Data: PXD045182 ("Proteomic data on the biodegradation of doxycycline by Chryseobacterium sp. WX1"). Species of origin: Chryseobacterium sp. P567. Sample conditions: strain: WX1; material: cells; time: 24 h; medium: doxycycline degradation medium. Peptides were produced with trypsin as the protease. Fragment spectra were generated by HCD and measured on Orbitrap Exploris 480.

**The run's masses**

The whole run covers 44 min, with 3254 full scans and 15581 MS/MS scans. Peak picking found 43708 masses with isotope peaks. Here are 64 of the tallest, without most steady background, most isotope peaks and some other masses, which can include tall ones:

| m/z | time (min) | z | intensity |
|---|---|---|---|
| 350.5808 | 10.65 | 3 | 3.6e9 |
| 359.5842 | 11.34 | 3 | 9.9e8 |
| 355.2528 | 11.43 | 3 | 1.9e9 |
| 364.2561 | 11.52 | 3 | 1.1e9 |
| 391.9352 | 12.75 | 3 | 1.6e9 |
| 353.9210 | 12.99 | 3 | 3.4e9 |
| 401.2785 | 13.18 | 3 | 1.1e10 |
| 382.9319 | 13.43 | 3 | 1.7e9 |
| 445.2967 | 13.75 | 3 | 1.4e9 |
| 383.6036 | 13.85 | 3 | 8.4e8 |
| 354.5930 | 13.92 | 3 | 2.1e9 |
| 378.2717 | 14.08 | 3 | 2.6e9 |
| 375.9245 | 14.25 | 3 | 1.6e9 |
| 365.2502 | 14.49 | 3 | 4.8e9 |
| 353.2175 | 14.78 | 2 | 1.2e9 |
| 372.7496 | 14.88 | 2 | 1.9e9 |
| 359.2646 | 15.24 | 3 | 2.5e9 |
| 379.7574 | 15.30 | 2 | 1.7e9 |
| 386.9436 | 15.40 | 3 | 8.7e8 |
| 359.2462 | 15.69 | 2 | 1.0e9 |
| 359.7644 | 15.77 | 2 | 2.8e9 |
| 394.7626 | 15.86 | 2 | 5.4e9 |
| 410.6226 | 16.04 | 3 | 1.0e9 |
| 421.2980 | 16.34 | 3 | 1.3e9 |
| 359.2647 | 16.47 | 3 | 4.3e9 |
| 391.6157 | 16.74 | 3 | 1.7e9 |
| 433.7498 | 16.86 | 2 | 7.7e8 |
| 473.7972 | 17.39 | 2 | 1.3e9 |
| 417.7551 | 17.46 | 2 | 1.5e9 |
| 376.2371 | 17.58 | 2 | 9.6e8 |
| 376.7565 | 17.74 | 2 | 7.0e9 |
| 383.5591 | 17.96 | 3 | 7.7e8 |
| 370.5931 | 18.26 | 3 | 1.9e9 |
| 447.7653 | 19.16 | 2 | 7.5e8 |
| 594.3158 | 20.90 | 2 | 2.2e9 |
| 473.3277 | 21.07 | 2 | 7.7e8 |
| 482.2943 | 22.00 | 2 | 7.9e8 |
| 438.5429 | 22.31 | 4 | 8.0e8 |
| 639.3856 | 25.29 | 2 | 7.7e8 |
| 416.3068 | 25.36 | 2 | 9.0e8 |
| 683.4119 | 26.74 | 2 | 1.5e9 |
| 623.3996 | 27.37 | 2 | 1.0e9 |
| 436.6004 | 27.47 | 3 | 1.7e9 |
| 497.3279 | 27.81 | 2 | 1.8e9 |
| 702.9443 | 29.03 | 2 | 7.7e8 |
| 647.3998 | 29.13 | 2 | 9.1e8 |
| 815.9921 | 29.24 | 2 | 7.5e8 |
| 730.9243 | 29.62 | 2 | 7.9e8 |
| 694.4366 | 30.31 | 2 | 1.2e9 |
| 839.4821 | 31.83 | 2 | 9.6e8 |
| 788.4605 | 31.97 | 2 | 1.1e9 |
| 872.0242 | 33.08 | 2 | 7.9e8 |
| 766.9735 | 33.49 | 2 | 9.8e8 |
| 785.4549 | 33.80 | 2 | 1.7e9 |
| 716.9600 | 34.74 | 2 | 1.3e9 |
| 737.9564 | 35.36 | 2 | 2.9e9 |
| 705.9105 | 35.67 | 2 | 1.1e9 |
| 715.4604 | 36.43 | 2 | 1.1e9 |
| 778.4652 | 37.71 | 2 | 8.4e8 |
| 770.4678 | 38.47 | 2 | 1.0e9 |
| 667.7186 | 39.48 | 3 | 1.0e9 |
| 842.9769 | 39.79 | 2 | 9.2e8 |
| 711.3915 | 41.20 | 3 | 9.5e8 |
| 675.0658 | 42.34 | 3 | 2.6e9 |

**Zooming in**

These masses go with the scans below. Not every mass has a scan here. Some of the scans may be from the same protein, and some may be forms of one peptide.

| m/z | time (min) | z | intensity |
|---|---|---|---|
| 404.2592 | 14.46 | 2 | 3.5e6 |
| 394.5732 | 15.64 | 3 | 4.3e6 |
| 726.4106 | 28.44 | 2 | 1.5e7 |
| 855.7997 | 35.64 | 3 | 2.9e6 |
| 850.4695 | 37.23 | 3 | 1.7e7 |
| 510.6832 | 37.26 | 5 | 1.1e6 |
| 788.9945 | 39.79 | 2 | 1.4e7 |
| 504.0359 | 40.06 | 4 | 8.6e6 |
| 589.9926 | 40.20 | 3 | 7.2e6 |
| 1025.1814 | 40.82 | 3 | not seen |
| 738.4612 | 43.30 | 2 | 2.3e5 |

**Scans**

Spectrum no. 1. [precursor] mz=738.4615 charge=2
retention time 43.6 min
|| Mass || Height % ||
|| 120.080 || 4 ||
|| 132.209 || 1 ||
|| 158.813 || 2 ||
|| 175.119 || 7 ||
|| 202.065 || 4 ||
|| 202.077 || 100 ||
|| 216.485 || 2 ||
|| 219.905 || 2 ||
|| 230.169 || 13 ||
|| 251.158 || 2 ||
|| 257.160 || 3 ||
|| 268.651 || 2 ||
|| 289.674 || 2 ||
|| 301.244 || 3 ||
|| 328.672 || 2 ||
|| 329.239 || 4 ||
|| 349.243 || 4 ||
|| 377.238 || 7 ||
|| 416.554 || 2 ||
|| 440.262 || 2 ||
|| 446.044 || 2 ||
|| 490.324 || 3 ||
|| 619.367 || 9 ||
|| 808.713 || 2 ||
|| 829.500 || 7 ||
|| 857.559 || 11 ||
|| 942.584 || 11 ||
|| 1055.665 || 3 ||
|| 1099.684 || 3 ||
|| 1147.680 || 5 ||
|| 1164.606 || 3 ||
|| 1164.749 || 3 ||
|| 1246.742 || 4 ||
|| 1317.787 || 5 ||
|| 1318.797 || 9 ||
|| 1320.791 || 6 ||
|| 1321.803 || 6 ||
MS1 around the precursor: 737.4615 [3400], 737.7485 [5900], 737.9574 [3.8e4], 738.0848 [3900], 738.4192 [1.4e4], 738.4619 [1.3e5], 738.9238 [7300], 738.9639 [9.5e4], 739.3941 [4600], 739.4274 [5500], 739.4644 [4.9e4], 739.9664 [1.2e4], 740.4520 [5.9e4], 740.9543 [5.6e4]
Hits:
#1 [TMT6plex]-FLEPLIIFVR: 99%
Protein: ATP synthase subunit a (atpB, A0A1Z3W0S4, Chryseobacterium indologenes)
Fragment annotation: 120.080 imm(F) | 175.119 y1 | 230.169 intact tag | 257.160 y2-NH3 | 349.243 a1 | 377.238 b1 | 490.324 b2 | 619.367 b3 | 829.500 b5 | 857.559 y7 | 942.584 b6 | 1055.665 b7 | 1099.684 y9

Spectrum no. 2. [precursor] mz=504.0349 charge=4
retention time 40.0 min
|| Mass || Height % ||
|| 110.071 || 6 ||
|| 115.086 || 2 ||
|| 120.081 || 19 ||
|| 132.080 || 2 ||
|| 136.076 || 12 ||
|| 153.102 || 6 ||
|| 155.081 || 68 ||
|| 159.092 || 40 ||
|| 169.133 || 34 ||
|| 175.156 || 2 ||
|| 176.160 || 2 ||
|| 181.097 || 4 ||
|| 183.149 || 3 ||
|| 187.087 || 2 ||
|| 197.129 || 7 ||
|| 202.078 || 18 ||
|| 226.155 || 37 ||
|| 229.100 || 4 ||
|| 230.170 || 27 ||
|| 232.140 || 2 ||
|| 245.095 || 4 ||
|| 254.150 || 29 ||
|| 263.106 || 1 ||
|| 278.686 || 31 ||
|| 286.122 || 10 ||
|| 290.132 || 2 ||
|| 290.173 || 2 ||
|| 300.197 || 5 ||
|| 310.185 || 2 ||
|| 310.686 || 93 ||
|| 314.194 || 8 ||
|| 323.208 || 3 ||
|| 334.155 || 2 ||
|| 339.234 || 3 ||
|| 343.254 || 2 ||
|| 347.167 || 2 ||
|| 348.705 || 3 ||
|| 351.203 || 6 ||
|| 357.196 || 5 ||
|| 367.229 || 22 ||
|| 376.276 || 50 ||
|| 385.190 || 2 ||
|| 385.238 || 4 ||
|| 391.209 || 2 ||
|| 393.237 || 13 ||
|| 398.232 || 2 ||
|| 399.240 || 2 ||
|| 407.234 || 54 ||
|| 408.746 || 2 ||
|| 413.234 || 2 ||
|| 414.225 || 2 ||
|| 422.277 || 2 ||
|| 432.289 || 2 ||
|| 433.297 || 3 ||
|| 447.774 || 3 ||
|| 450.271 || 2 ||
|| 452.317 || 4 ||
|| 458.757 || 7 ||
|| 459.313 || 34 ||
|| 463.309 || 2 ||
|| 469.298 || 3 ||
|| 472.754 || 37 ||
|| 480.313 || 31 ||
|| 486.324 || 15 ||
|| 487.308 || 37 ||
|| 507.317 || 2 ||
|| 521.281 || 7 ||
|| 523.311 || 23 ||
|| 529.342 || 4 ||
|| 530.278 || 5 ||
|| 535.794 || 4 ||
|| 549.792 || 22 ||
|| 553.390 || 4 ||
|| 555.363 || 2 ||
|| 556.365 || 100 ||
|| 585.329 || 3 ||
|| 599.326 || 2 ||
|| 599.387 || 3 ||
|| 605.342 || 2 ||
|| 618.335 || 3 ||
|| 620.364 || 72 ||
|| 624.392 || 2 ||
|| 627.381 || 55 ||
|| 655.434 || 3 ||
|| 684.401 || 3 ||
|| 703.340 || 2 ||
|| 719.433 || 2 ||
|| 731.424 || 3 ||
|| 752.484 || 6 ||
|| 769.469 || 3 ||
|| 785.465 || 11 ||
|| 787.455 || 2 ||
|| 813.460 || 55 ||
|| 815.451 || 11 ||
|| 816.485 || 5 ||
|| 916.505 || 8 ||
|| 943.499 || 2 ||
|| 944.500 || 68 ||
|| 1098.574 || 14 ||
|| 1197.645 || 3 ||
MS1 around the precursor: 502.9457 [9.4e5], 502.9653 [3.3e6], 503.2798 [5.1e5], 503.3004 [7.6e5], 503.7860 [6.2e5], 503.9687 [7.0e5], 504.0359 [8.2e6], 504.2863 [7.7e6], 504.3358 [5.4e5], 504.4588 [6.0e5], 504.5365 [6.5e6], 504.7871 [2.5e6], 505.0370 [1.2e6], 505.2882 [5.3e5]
Hits:
#1 [TMT6plex]-HIFWMPGVPVPM[Oxidation]K[TMT6plex]: 99%
Protein: ATP synthase subunit a (atpB, A0A1Z3W0S4, Chryseobacterium indologenes)
Fragment annotation: 110.071 imm(H) | 120.081 imm(F) | 155.081 int PG | 159.092 imm(W) | 169.133 int VP-CO | 197.129 int VP | 229.100 int MP | 230.170 intact tag | 245.095 int PM[Oxidation] | 254.150 int PGV | 278.686 y3-CH4SO²⁺ | 286.122 int MPG | 310.686 y3²⁺ | 314.194 b3²⁺ | 334.155 int FW | 339.234 a1 | 351.203 int PGVP | 367.229 b1 | 376.276 y1 | 385.190 int MPGV | 398.232 b4-H2O²⁺ | 407.234 b4²⁺ | 408.746 y5²⁺ | 450.271 int PGVPV | 452.317 a2 | 459.313 y2-CH4SO | 472.754 b5²⁺ | 480.313 b2 | 521.281 b6²⁺ | 523.311 y2 | 549.792 b7²⁺ | 556.365 y3-CH4SO | 599.326 b8²⁺ | 599.387 a3 | 620.364 y3 | 627.381 b3 | 655.434 y4-CH4SO | 719.433 y4 | 752.484 y5-CH4SO | 785.465 a4 | 813.460 b4 | 816.485 y5 | 916.505 a5 | 944.500 b5 | 1098.574 b7 | 1197.645 b8

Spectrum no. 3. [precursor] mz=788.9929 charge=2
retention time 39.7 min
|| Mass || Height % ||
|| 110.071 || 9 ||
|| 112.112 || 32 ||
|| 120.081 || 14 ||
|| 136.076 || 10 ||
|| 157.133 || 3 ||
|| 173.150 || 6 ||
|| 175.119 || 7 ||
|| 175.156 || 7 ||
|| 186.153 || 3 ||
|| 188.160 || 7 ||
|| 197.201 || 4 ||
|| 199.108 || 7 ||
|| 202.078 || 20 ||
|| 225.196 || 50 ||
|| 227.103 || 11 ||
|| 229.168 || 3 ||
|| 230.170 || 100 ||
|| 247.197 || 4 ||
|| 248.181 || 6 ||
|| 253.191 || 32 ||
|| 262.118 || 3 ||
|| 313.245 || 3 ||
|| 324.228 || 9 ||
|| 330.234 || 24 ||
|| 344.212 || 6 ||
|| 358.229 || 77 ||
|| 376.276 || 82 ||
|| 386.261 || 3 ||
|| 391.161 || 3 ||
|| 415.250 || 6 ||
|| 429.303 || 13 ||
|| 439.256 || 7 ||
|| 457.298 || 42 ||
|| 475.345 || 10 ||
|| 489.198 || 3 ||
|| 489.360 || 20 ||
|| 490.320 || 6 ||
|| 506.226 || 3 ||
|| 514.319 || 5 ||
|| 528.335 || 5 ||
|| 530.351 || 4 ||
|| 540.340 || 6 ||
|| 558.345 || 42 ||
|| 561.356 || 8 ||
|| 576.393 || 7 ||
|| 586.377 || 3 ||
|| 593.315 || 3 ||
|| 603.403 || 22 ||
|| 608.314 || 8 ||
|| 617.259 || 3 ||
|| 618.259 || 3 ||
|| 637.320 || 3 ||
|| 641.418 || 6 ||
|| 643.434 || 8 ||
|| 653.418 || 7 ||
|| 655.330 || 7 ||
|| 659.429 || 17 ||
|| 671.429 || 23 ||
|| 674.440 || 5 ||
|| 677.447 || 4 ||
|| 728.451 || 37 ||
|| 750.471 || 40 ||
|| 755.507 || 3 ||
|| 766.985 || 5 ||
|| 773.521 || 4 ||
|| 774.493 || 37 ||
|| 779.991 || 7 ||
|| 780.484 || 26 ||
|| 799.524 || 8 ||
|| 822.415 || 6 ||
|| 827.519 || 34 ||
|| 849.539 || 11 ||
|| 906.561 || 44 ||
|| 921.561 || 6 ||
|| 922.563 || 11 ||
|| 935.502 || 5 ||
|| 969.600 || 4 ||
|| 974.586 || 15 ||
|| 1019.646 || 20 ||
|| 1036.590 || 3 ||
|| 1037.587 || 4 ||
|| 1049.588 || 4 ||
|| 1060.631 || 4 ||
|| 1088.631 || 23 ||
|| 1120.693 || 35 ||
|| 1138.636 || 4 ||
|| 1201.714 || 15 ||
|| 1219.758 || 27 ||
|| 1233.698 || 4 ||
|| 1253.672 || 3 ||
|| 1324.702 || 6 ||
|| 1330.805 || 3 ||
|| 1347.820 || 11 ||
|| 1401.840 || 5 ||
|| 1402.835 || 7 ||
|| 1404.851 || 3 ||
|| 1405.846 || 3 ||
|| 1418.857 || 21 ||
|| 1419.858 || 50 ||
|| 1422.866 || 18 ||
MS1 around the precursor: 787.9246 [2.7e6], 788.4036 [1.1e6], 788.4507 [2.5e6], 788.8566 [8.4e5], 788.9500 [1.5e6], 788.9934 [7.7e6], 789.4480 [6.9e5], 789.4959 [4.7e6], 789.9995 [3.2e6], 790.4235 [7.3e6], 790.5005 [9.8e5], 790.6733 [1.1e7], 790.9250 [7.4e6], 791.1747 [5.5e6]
Hits:
#1 [TMT6plex]-QVTLGVFNLK[TMT6plex]: 80%
#2 [TMT6plex]-QVTLGVFNIK[TMT6plex]: 15%
I/L variants: identical fragment masses.
Protein: S9 family peptidase (EU348_13910, A0A411DPE0, Chryseobacterium indologenes)
Fragment annotation (first sequence): 120.081 imm(F) | 230.170 intact tag | 262.118 int FN | 330.234 a1 | 358.229 b1 | 376.276 y1 | 429.303 a2 | 457.298 b2 | 489.360 y2 | 530.351 a3 | 558.345 b3 | 586.377 y3-NH3 | 603.403 y3 | 643.434 a4 | 653.418 b4-H2O | 671.429 b4 | 728.451 b5 | 750.471 y4 | 779.991 parent-H2O²⁺ | 780.484 parent-NH3²⁺ | 799.524 a6 | 827.519 b6 | 849.539 y5 | 906.561 y6 | 974.586 b7 | 1019.646 y7 | 1060.631 a8 | 1088.631 b8 | 1120.693 y8 | 1201.714 b9 | 1219.758 y9

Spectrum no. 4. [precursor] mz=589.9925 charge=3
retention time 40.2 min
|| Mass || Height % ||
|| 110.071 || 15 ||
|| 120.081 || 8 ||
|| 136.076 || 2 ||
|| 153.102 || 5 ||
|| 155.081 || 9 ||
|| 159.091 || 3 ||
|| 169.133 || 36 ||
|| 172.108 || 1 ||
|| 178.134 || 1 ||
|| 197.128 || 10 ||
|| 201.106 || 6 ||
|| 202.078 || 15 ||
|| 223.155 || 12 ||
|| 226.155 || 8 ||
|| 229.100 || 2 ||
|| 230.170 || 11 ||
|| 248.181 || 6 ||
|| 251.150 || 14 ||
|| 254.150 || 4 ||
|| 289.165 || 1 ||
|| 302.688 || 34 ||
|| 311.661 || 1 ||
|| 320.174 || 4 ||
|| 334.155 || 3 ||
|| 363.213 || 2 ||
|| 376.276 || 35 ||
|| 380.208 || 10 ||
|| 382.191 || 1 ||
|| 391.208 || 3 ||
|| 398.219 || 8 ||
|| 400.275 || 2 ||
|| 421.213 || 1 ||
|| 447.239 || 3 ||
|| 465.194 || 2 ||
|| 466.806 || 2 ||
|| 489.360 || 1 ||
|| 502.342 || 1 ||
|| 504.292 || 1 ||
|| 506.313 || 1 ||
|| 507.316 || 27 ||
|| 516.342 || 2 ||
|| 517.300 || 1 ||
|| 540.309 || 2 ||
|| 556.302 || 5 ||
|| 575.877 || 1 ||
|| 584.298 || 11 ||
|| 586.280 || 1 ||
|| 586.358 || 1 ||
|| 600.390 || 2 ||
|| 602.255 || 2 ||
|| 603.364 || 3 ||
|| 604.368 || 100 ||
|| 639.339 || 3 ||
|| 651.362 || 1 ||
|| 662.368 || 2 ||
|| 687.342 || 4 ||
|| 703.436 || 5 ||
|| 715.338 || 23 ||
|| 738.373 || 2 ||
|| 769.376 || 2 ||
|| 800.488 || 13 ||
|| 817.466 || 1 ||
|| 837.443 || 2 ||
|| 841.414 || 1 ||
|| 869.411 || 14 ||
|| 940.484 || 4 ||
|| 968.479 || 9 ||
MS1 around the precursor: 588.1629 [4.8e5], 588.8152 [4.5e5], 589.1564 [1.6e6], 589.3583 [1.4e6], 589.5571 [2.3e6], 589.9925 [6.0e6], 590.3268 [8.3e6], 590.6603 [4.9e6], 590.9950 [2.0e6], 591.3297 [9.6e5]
Hits:
#1 HIFWMPGVPVPMK[TMT6plex]: 99%
Protein: ATP synthase subunit a (atpB, A0A1Z3W0S4, Chryseobacterium indologenes)
Fragment annotation: 110.071 imm(H) | 120.081 imm(F) | 155.081 int PG | 159.091 imm(W) | 169.133 int VP-CO | 197.128 int VP | 201.106 int MP-CO | 223.155 a2 | 229.100 int MP | 230.170 intact tag | 251.150 b2 | 254.150 int PGV | 302.688 y3²⁺ | 334.155 int FW | 376.276 y1 | 380.208 b3-H2O | 398.219 b3 | 447.239 int IFW | 465.194 int FWM | 507.316 y2 | 556.302 a4 | 584.298 b4 | 586.358 y3-H2O | 604.368 y3 | 687.342 a5 | 703.436 y4 | 715.338 b5 | 800.488 y5 | 841.414 a7 | 869.411 b7 | 940.484 a8 | 968.479 b8

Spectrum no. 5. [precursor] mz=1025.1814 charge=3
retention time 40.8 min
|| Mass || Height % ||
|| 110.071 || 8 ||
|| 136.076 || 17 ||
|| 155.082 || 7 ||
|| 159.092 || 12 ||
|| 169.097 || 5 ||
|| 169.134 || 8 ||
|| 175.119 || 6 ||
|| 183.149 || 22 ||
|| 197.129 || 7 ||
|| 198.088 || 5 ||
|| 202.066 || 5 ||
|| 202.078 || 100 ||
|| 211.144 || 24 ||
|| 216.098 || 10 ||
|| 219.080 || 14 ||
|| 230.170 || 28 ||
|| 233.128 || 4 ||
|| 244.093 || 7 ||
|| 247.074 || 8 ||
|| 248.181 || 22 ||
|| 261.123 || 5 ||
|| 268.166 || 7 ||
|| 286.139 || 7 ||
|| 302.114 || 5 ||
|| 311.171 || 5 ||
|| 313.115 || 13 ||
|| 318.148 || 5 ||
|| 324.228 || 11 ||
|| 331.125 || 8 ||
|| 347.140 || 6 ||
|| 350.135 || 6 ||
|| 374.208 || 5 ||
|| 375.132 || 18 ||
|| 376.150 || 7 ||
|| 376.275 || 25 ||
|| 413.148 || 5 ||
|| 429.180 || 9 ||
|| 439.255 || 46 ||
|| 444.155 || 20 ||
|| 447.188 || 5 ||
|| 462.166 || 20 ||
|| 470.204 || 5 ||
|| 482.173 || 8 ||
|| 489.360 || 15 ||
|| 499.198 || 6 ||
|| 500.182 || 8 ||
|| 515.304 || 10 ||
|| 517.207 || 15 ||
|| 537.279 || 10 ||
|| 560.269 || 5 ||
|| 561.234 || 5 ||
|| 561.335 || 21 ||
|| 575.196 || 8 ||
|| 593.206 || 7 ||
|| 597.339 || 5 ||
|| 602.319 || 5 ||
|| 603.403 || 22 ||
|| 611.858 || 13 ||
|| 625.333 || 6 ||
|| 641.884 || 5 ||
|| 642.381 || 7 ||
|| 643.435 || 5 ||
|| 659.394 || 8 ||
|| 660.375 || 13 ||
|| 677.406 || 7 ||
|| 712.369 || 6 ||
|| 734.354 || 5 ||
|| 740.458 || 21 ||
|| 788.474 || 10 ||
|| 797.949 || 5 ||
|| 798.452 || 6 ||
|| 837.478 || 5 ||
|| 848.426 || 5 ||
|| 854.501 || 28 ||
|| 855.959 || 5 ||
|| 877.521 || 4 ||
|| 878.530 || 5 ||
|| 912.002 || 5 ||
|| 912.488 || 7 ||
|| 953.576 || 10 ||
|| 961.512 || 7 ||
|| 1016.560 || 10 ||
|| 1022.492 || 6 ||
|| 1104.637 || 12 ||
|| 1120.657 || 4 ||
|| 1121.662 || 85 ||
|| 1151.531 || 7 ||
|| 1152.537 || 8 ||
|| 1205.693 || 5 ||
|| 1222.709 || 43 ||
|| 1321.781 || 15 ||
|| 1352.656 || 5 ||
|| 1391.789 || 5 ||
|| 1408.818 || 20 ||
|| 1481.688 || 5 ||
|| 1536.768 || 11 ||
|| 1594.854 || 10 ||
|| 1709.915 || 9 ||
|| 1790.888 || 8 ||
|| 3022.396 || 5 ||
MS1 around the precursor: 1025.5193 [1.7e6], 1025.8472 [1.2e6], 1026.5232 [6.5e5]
Hits:
#1 MDQSMVADYPIIDWSVTPAVNHNIK[TMT6plex]: 99%
Protein: S9 family peptidase (EU348_13910, A0A411DPE0, Chryseobacterium indologenes)
Fragment annotation: 110.071 imm(H) | 136.076 imm(Y) | 159.092 imm(W) | 169.097 int PA | 183.149 int PI-CO | 198.088 int QS-H2O | 211.144 int PI | 216.098 int QS | 219.080 a2 | 230.170 intact tag | 233.128 int YP-CO | 244.093 int DQ | 247.074 b2 | 261.123 int YP | 268.166 int PAV | 286.139 int VAD | 302.114 int DW | 313.115 int DQS-H2O | 318.148 int SMV | 324.228 int PII | 331.125 int DQS | 347.140 a3 | 350.135 int ADY | 374.208 int YPI | 375.132 b3 | 376.150 int DYP | 376.275 y1 | 439.255 int PIID | 444.155 b4-H2O | 447.188 int ADYP | 462.166 b4 | 489.360 y2 | 561.335 y8²⁺ | 575.196 b5-H2O | 593.206 b5 | 603.403 y3 | 611.858 y9²⁺ | 625.333 int PIIDW | 712.369 int PIIDWS | 740.458 y4 | 797.949 y12²⁺ | 798.452 y12²⁺ isotope | 837.478 y5-NH3 | 854.501 y5 | 912.002 y14²⁺ | 953.576 y6 | 1104.637 y8-NH3 | 1121.662 y8 | 1205.693 y9-NH3 | 1222.709 y9 | 1321.781 y10 | 1391.789 y11-NH3 | 1408.818 y11 | 1709.915 y13

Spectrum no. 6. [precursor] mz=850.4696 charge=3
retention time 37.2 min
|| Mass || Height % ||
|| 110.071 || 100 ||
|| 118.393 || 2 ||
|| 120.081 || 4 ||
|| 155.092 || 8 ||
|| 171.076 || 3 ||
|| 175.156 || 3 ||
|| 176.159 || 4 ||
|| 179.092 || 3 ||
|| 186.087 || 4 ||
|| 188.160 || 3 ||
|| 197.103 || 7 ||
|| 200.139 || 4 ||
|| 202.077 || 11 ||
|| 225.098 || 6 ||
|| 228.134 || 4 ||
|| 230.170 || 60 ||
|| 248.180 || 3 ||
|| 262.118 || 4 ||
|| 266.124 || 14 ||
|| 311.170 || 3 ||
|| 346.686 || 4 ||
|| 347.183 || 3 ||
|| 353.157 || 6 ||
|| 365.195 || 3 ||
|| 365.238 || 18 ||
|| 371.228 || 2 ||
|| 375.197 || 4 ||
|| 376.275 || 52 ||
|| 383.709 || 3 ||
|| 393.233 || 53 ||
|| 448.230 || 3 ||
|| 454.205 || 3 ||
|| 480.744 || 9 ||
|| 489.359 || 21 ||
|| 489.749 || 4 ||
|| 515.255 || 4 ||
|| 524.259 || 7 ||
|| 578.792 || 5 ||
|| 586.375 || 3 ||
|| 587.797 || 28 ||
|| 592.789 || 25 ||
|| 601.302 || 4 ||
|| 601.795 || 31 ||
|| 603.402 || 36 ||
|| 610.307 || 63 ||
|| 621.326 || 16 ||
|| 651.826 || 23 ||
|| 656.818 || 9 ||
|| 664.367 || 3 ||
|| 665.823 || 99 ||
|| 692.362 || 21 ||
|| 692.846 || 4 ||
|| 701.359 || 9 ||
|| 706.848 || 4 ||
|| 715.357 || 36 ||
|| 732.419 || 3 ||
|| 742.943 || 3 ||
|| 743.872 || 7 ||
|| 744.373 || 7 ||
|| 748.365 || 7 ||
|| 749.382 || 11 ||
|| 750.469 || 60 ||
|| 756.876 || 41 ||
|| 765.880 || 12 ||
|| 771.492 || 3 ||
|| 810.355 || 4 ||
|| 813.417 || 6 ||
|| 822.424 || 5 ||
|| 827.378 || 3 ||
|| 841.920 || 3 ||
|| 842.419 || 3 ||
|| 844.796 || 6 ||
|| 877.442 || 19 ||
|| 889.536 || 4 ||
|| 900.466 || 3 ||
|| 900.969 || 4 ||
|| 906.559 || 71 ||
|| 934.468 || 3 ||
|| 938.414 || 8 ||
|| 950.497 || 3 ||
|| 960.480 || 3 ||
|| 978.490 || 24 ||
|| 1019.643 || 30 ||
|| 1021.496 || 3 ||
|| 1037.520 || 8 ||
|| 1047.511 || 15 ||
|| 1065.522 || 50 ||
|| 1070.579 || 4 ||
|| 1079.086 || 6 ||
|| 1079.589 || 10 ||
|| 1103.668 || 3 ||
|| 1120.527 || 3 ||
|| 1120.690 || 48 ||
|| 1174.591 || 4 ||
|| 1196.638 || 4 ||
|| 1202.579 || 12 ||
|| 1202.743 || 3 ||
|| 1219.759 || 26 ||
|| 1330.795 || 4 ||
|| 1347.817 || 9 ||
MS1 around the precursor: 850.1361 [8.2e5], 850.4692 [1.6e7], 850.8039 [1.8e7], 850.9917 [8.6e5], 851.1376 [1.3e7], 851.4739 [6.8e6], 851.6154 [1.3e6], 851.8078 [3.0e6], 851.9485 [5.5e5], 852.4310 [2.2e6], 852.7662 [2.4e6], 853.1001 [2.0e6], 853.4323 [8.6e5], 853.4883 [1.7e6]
Hits:
#1 [TMT6plex]-YPMAGQTSHQVTLGVFNLK[TMT6plex]: 99%
Protein: S9 family peptidase (EU348_13910, A0A411DPE0, Chryseobacterium indologenes)
Fragment annotation: 110.071 imm(H) | 120.081 imm(F) | 186.087 int GQ | 197.103 int SH-CO | 200.139 int QV-CO | 225.098 int SH | 228.134 int QV | 230.170 intact tag | 262.118 int FN | 266.124 int HQ | 353.157 int SHQ | 365.195 int HQV | 365.238 a1 | 371.228 int VTLG | 376.275 y1 | 393.233 b1 | 454.205 int QTSH | 489.359 y2 | 586.375 y3-NH3 | 592.789 b9-H2O²⁺ | 601.795 b9²⁺ | 603.402 y3 | 621.326 b3 | 656.818 b10-H2O²⁺ | 664.367 a4 | 665.823 b10²⁺ | 692.362 b4 | 706.848 b11-NH3²⁺ | 715.357 b11²⁺ | 742.943 y11²⁺ | 749.382 b5 | 750.469 y4 | 756.876 b12-H2O²⁺ | 765.880 b12²⁺ | 813.417 b13-H2O²⁺ | 822.424 b13²⁺ | 841.920 b14-H2O²⁺ | 842.419 b14-NH3²⁺ | 844.796 parent-NH3³⁺ | 877.442 b6 | 889.536 y6-NH3 | 900.466 b15²⁺ | 900.969 b15²⁺ isotope | 906.559 y6 | 950.497 a7 | 960.480 b7-H2O | 978.490 b7 | 1019.643 y7 | 1037.520 a8 | 1047.511 b8-H2O | 1065.522 b8 | 1070.579 y18-NH3²⁺ | 1079.086 y18²⁺ | 1079.589 y18²⁺ isotope | 1103.668 y8-NH3 | 1120.690 y8 | 1174.591 a9 | 1202.579 b9 | 1202.743 y9-NH3 | 1219.759 y9 | 1330.795 y10-NH3 | 1347.817 y10

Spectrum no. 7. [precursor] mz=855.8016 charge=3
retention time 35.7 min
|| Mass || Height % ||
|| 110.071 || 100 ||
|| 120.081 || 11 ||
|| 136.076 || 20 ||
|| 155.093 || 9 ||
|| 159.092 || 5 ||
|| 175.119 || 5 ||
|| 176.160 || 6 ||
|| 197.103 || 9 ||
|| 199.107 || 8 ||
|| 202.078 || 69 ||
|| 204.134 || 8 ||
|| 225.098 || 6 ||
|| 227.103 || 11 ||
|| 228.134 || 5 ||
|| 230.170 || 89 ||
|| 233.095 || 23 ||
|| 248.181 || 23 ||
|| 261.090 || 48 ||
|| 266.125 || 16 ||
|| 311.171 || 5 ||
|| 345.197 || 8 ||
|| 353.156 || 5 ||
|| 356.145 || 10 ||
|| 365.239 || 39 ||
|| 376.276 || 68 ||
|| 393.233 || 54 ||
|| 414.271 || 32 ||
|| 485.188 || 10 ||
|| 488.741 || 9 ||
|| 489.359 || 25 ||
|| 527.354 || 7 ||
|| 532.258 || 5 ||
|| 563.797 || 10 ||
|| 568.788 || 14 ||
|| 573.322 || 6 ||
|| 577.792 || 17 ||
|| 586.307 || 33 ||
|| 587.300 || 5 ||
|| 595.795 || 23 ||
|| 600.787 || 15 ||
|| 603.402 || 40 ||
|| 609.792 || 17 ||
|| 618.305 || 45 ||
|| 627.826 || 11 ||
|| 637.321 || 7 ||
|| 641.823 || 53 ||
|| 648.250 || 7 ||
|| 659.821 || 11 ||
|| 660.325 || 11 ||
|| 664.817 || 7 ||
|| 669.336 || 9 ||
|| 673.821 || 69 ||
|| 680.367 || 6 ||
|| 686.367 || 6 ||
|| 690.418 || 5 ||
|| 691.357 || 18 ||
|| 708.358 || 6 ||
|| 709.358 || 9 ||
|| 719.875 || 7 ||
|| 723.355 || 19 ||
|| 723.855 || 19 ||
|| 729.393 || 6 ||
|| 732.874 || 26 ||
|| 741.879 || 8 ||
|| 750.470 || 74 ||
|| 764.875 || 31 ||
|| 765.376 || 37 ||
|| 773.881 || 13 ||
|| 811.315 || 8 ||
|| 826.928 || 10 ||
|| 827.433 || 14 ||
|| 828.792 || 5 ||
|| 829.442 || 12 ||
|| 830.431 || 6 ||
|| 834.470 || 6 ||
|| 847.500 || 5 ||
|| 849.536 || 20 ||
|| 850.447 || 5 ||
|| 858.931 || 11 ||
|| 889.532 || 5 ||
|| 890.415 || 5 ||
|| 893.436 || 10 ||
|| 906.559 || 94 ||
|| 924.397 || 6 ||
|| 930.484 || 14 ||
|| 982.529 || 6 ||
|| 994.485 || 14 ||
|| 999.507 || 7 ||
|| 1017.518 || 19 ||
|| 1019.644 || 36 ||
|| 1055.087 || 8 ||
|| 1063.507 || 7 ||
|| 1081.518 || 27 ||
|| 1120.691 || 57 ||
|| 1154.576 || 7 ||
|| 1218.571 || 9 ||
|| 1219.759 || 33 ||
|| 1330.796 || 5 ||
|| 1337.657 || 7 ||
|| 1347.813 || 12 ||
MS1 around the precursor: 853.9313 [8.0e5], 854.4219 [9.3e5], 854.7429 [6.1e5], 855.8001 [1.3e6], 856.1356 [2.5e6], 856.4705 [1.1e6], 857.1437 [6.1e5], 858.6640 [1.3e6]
Compared with scan 6, this peptide measures about 16.00 Da heavier. Shared peaks include that scan's y2, y3, y4, y6, y7, y8, y9 and y10. Moved by the same mass: that scan's b3 to 637.321, b4 to 708.358, b5 to 765.376, b6 to 893.436, b7 to 994.485.
Hits:
#1 [TMT6plex]-YPM[Oxidation]AGQTSHQVTLGVFNLK[TMT6plex]: 99%
Protein: S9 family peptidase (EU348_13910, A0A411DPE0, Chryseobacterium indologenes)
Fragment annotation: 110.071 imm(H) | 120.081 imm(F) | 136.076 imm(Y) | 197.103 int SH-CO | 225.098 int SH | 228.134 int QV | 230.170 intact tag | 266.125 int HQ | 353.156 int SHQ | 365.239 a1 | 376.276 y1 | 393.233 b1 | 489.359 y2 | 573.322 b3-CH4SO | 600.787 b9-H2O²⁺ | 603.402 y3 | 609.792 b9²⁺ | 637.321 b3 | 664.817 b10-H2O²⁺ | 673.821 b10²⁺ | 680.367 a4 | 708.358 b4 | 723.355 b11²⁺ | 723.855 b11²⁺ isotope | 750.470 y4 | 764.875 b12-H2O²⁺ | 765.376 b5 | 773.881 b12²⁺ | 829.442 b6-CH4SO | 834.470 parent-CH4SO³⁺ | 849.536 y5 | 858.931 b14²⁺ | 889.532 y6-NH3 | 893.436 b6 | 906.559 y6 | 930.484 b7-CH4SO | 994.485 b7 | 1017.518 b8-CH4SO | 1019.644 y7 | 1063.507 b8-H2O | 1081.518 b8 | 1120.691 y8 | 1154.576 b9-CH4SO | 1218.571 b9 | 1219.759 y9 | 1330.796 y10-NH3 | 1347.813 y10

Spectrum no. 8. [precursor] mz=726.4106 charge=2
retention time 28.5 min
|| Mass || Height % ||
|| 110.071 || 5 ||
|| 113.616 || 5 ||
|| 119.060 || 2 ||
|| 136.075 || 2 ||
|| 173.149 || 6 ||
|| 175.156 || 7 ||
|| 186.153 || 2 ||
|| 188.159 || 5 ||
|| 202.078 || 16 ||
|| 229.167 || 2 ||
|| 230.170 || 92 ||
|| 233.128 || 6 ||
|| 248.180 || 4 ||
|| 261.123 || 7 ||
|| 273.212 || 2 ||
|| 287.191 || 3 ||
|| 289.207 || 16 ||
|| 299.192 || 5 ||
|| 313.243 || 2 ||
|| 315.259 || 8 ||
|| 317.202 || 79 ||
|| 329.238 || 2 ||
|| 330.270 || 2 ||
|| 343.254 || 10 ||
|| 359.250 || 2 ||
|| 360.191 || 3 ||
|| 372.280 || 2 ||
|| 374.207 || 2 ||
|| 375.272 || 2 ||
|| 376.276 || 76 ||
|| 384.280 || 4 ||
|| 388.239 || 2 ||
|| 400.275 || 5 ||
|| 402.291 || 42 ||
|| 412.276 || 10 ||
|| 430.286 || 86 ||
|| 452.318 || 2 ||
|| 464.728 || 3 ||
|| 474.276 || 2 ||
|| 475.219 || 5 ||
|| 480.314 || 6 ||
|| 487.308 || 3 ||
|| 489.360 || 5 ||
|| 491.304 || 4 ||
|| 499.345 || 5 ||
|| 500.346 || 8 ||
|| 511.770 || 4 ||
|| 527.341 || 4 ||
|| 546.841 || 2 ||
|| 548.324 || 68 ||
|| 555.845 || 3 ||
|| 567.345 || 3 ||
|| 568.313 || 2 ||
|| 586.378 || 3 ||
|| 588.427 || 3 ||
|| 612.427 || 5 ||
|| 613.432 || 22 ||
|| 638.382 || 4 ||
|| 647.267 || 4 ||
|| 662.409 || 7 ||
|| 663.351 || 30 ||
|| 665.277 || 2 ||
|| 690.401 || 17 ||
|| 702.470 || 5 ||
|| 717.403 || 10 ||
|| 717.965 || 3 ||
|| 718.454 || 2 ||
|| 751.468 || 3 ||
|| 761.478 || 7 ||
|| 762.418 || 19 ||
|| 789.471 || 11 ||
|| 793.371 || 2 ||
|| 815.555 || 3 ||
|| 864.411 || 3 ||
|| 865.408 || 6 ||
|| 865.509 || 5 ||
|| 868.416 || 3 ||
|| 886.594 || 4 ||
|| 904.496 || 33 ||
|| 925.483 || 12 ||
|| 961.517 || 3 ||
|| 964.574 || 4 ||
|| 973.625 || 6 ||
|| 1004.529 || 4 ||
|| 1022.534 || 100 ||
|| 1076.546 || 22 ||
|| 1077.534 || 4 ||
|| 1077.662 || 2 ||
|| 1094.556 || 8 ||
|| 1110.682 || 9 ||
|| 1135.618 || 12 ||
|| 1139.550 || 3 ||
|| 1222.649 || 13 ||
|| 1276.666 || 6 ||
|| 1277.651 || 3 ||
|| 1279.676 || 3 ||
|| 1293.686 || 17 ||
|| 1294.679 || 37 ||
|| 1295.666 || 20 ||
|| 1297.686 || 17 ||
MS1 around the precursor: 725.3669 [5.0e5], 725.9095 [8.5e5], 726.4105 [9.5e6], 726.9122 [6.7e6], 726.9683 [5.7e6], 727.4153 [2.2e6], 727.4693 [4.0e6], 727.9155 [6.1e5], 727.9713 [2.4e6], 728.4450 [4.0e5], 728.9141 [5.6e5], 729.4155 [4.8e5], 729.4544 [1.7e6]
Hits:
#1 [TMT6plex]-SLPYVDGDK[TMT6plex]: 99%
Protein: S9 family peptidase (EU348_13910, A0A411DPE0, Chryseobacterium indologenes)
Fragment annotation: 136.075 imm(Y) | 230.170 intact tag | 233.128 int PY-CO | 261.123 int PY | 289.207 a1 | 317.202 b1 | 359.250 y1-NH3 | 360.191 int PYV | 374.207 int LPY | 376.276 y1 | 402.291 a2 | 412.276 b2-H2O | 430.286 b2 | 474.276 y2-NH3 | 475.219 int PYVD | 491.304 y2 | 499.345 a3 | 511.770 y7²⁺ | 527.341 b3 | 548.324 y3 | 568.313 y8²⁺ | 647.267 int PYVDGD | 662.409 a4 | 663.351 y4 | 690.401 b4 | 717.403 parent-H2O²⁺ | 761.478 a5 | 762.418 y5 | 789.471 b5 | 904.496 b6 | 925.483 y6 | 961.517 b7 | 1004.529 y7-H2O | 1022.534 y7 | 1076.546 b8 | 1135.618 y8

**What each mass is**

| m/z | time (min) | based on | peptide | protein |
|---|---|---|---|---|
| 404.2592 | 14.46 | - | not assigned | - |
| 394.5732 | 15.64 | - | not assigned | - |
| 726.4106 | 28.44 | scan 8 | [TMT6plex]-SLPYVDGDK[TMT6plex] | S9 family peptidase (A0A411DPE0) |
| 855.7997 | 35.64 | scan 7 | [TMT6plex]-YPM[Oxidation]AGQTSHQVTLGVFNLK[TMT6plex] | S9 family peptidase (A0A411DPE0) |
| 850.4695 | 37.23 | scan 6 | [TMT6plex]-YPMAGQTSHQVTLGVFNLK[TMT6plex] | S9 family peptidase (A0A411DPE0) |
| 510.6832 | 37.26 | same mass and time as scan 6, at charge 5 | [TMT6plex]-YPMAGQTSHQVTLGVFNLK[TMT6plex] | S9 family peptidase (A0A411DPE0) |
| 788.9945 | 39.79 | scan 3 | [TMT6plex]-QVTLGVFNLK[TMT6plex] (I or L uncertain) | S9 family peptidase (A0A411DPE0) |
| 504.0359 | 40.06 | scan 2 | [TMT6plex]-HIFWMPGVPVPM[Oxidation]K[TMT6plex] | atpB |
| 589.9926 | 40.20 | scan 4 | HIFWMPGVPVPMK[TMT6plex] | atpB |
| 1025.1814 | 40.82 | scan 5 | MDQSMVADYPIIDWSVTPAVNHNIK[TMT6plex] | S9 family peptidase (A0A411DPE0) |
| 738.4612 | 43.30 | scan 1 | [TMT6plex]-FLEPLIIFVR | atpB |

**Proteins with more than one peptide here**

- Scans 1, 2 and 4: 2 peptides of ATP synthase subunit a (atpB, A0A1Z3W0S4, Chryseobacterium indologenes). These scans cover residues 177-186 and 256-268 of its 365 residues.
- Scans 3, 5, 6, 7 and 8: 4 peptides of S9 family peptidase (EU348_13910, A0A411DPE0, Chryseobacterium indologenes). These scans cover residues 204-247 and 566-574 of its 712 residues.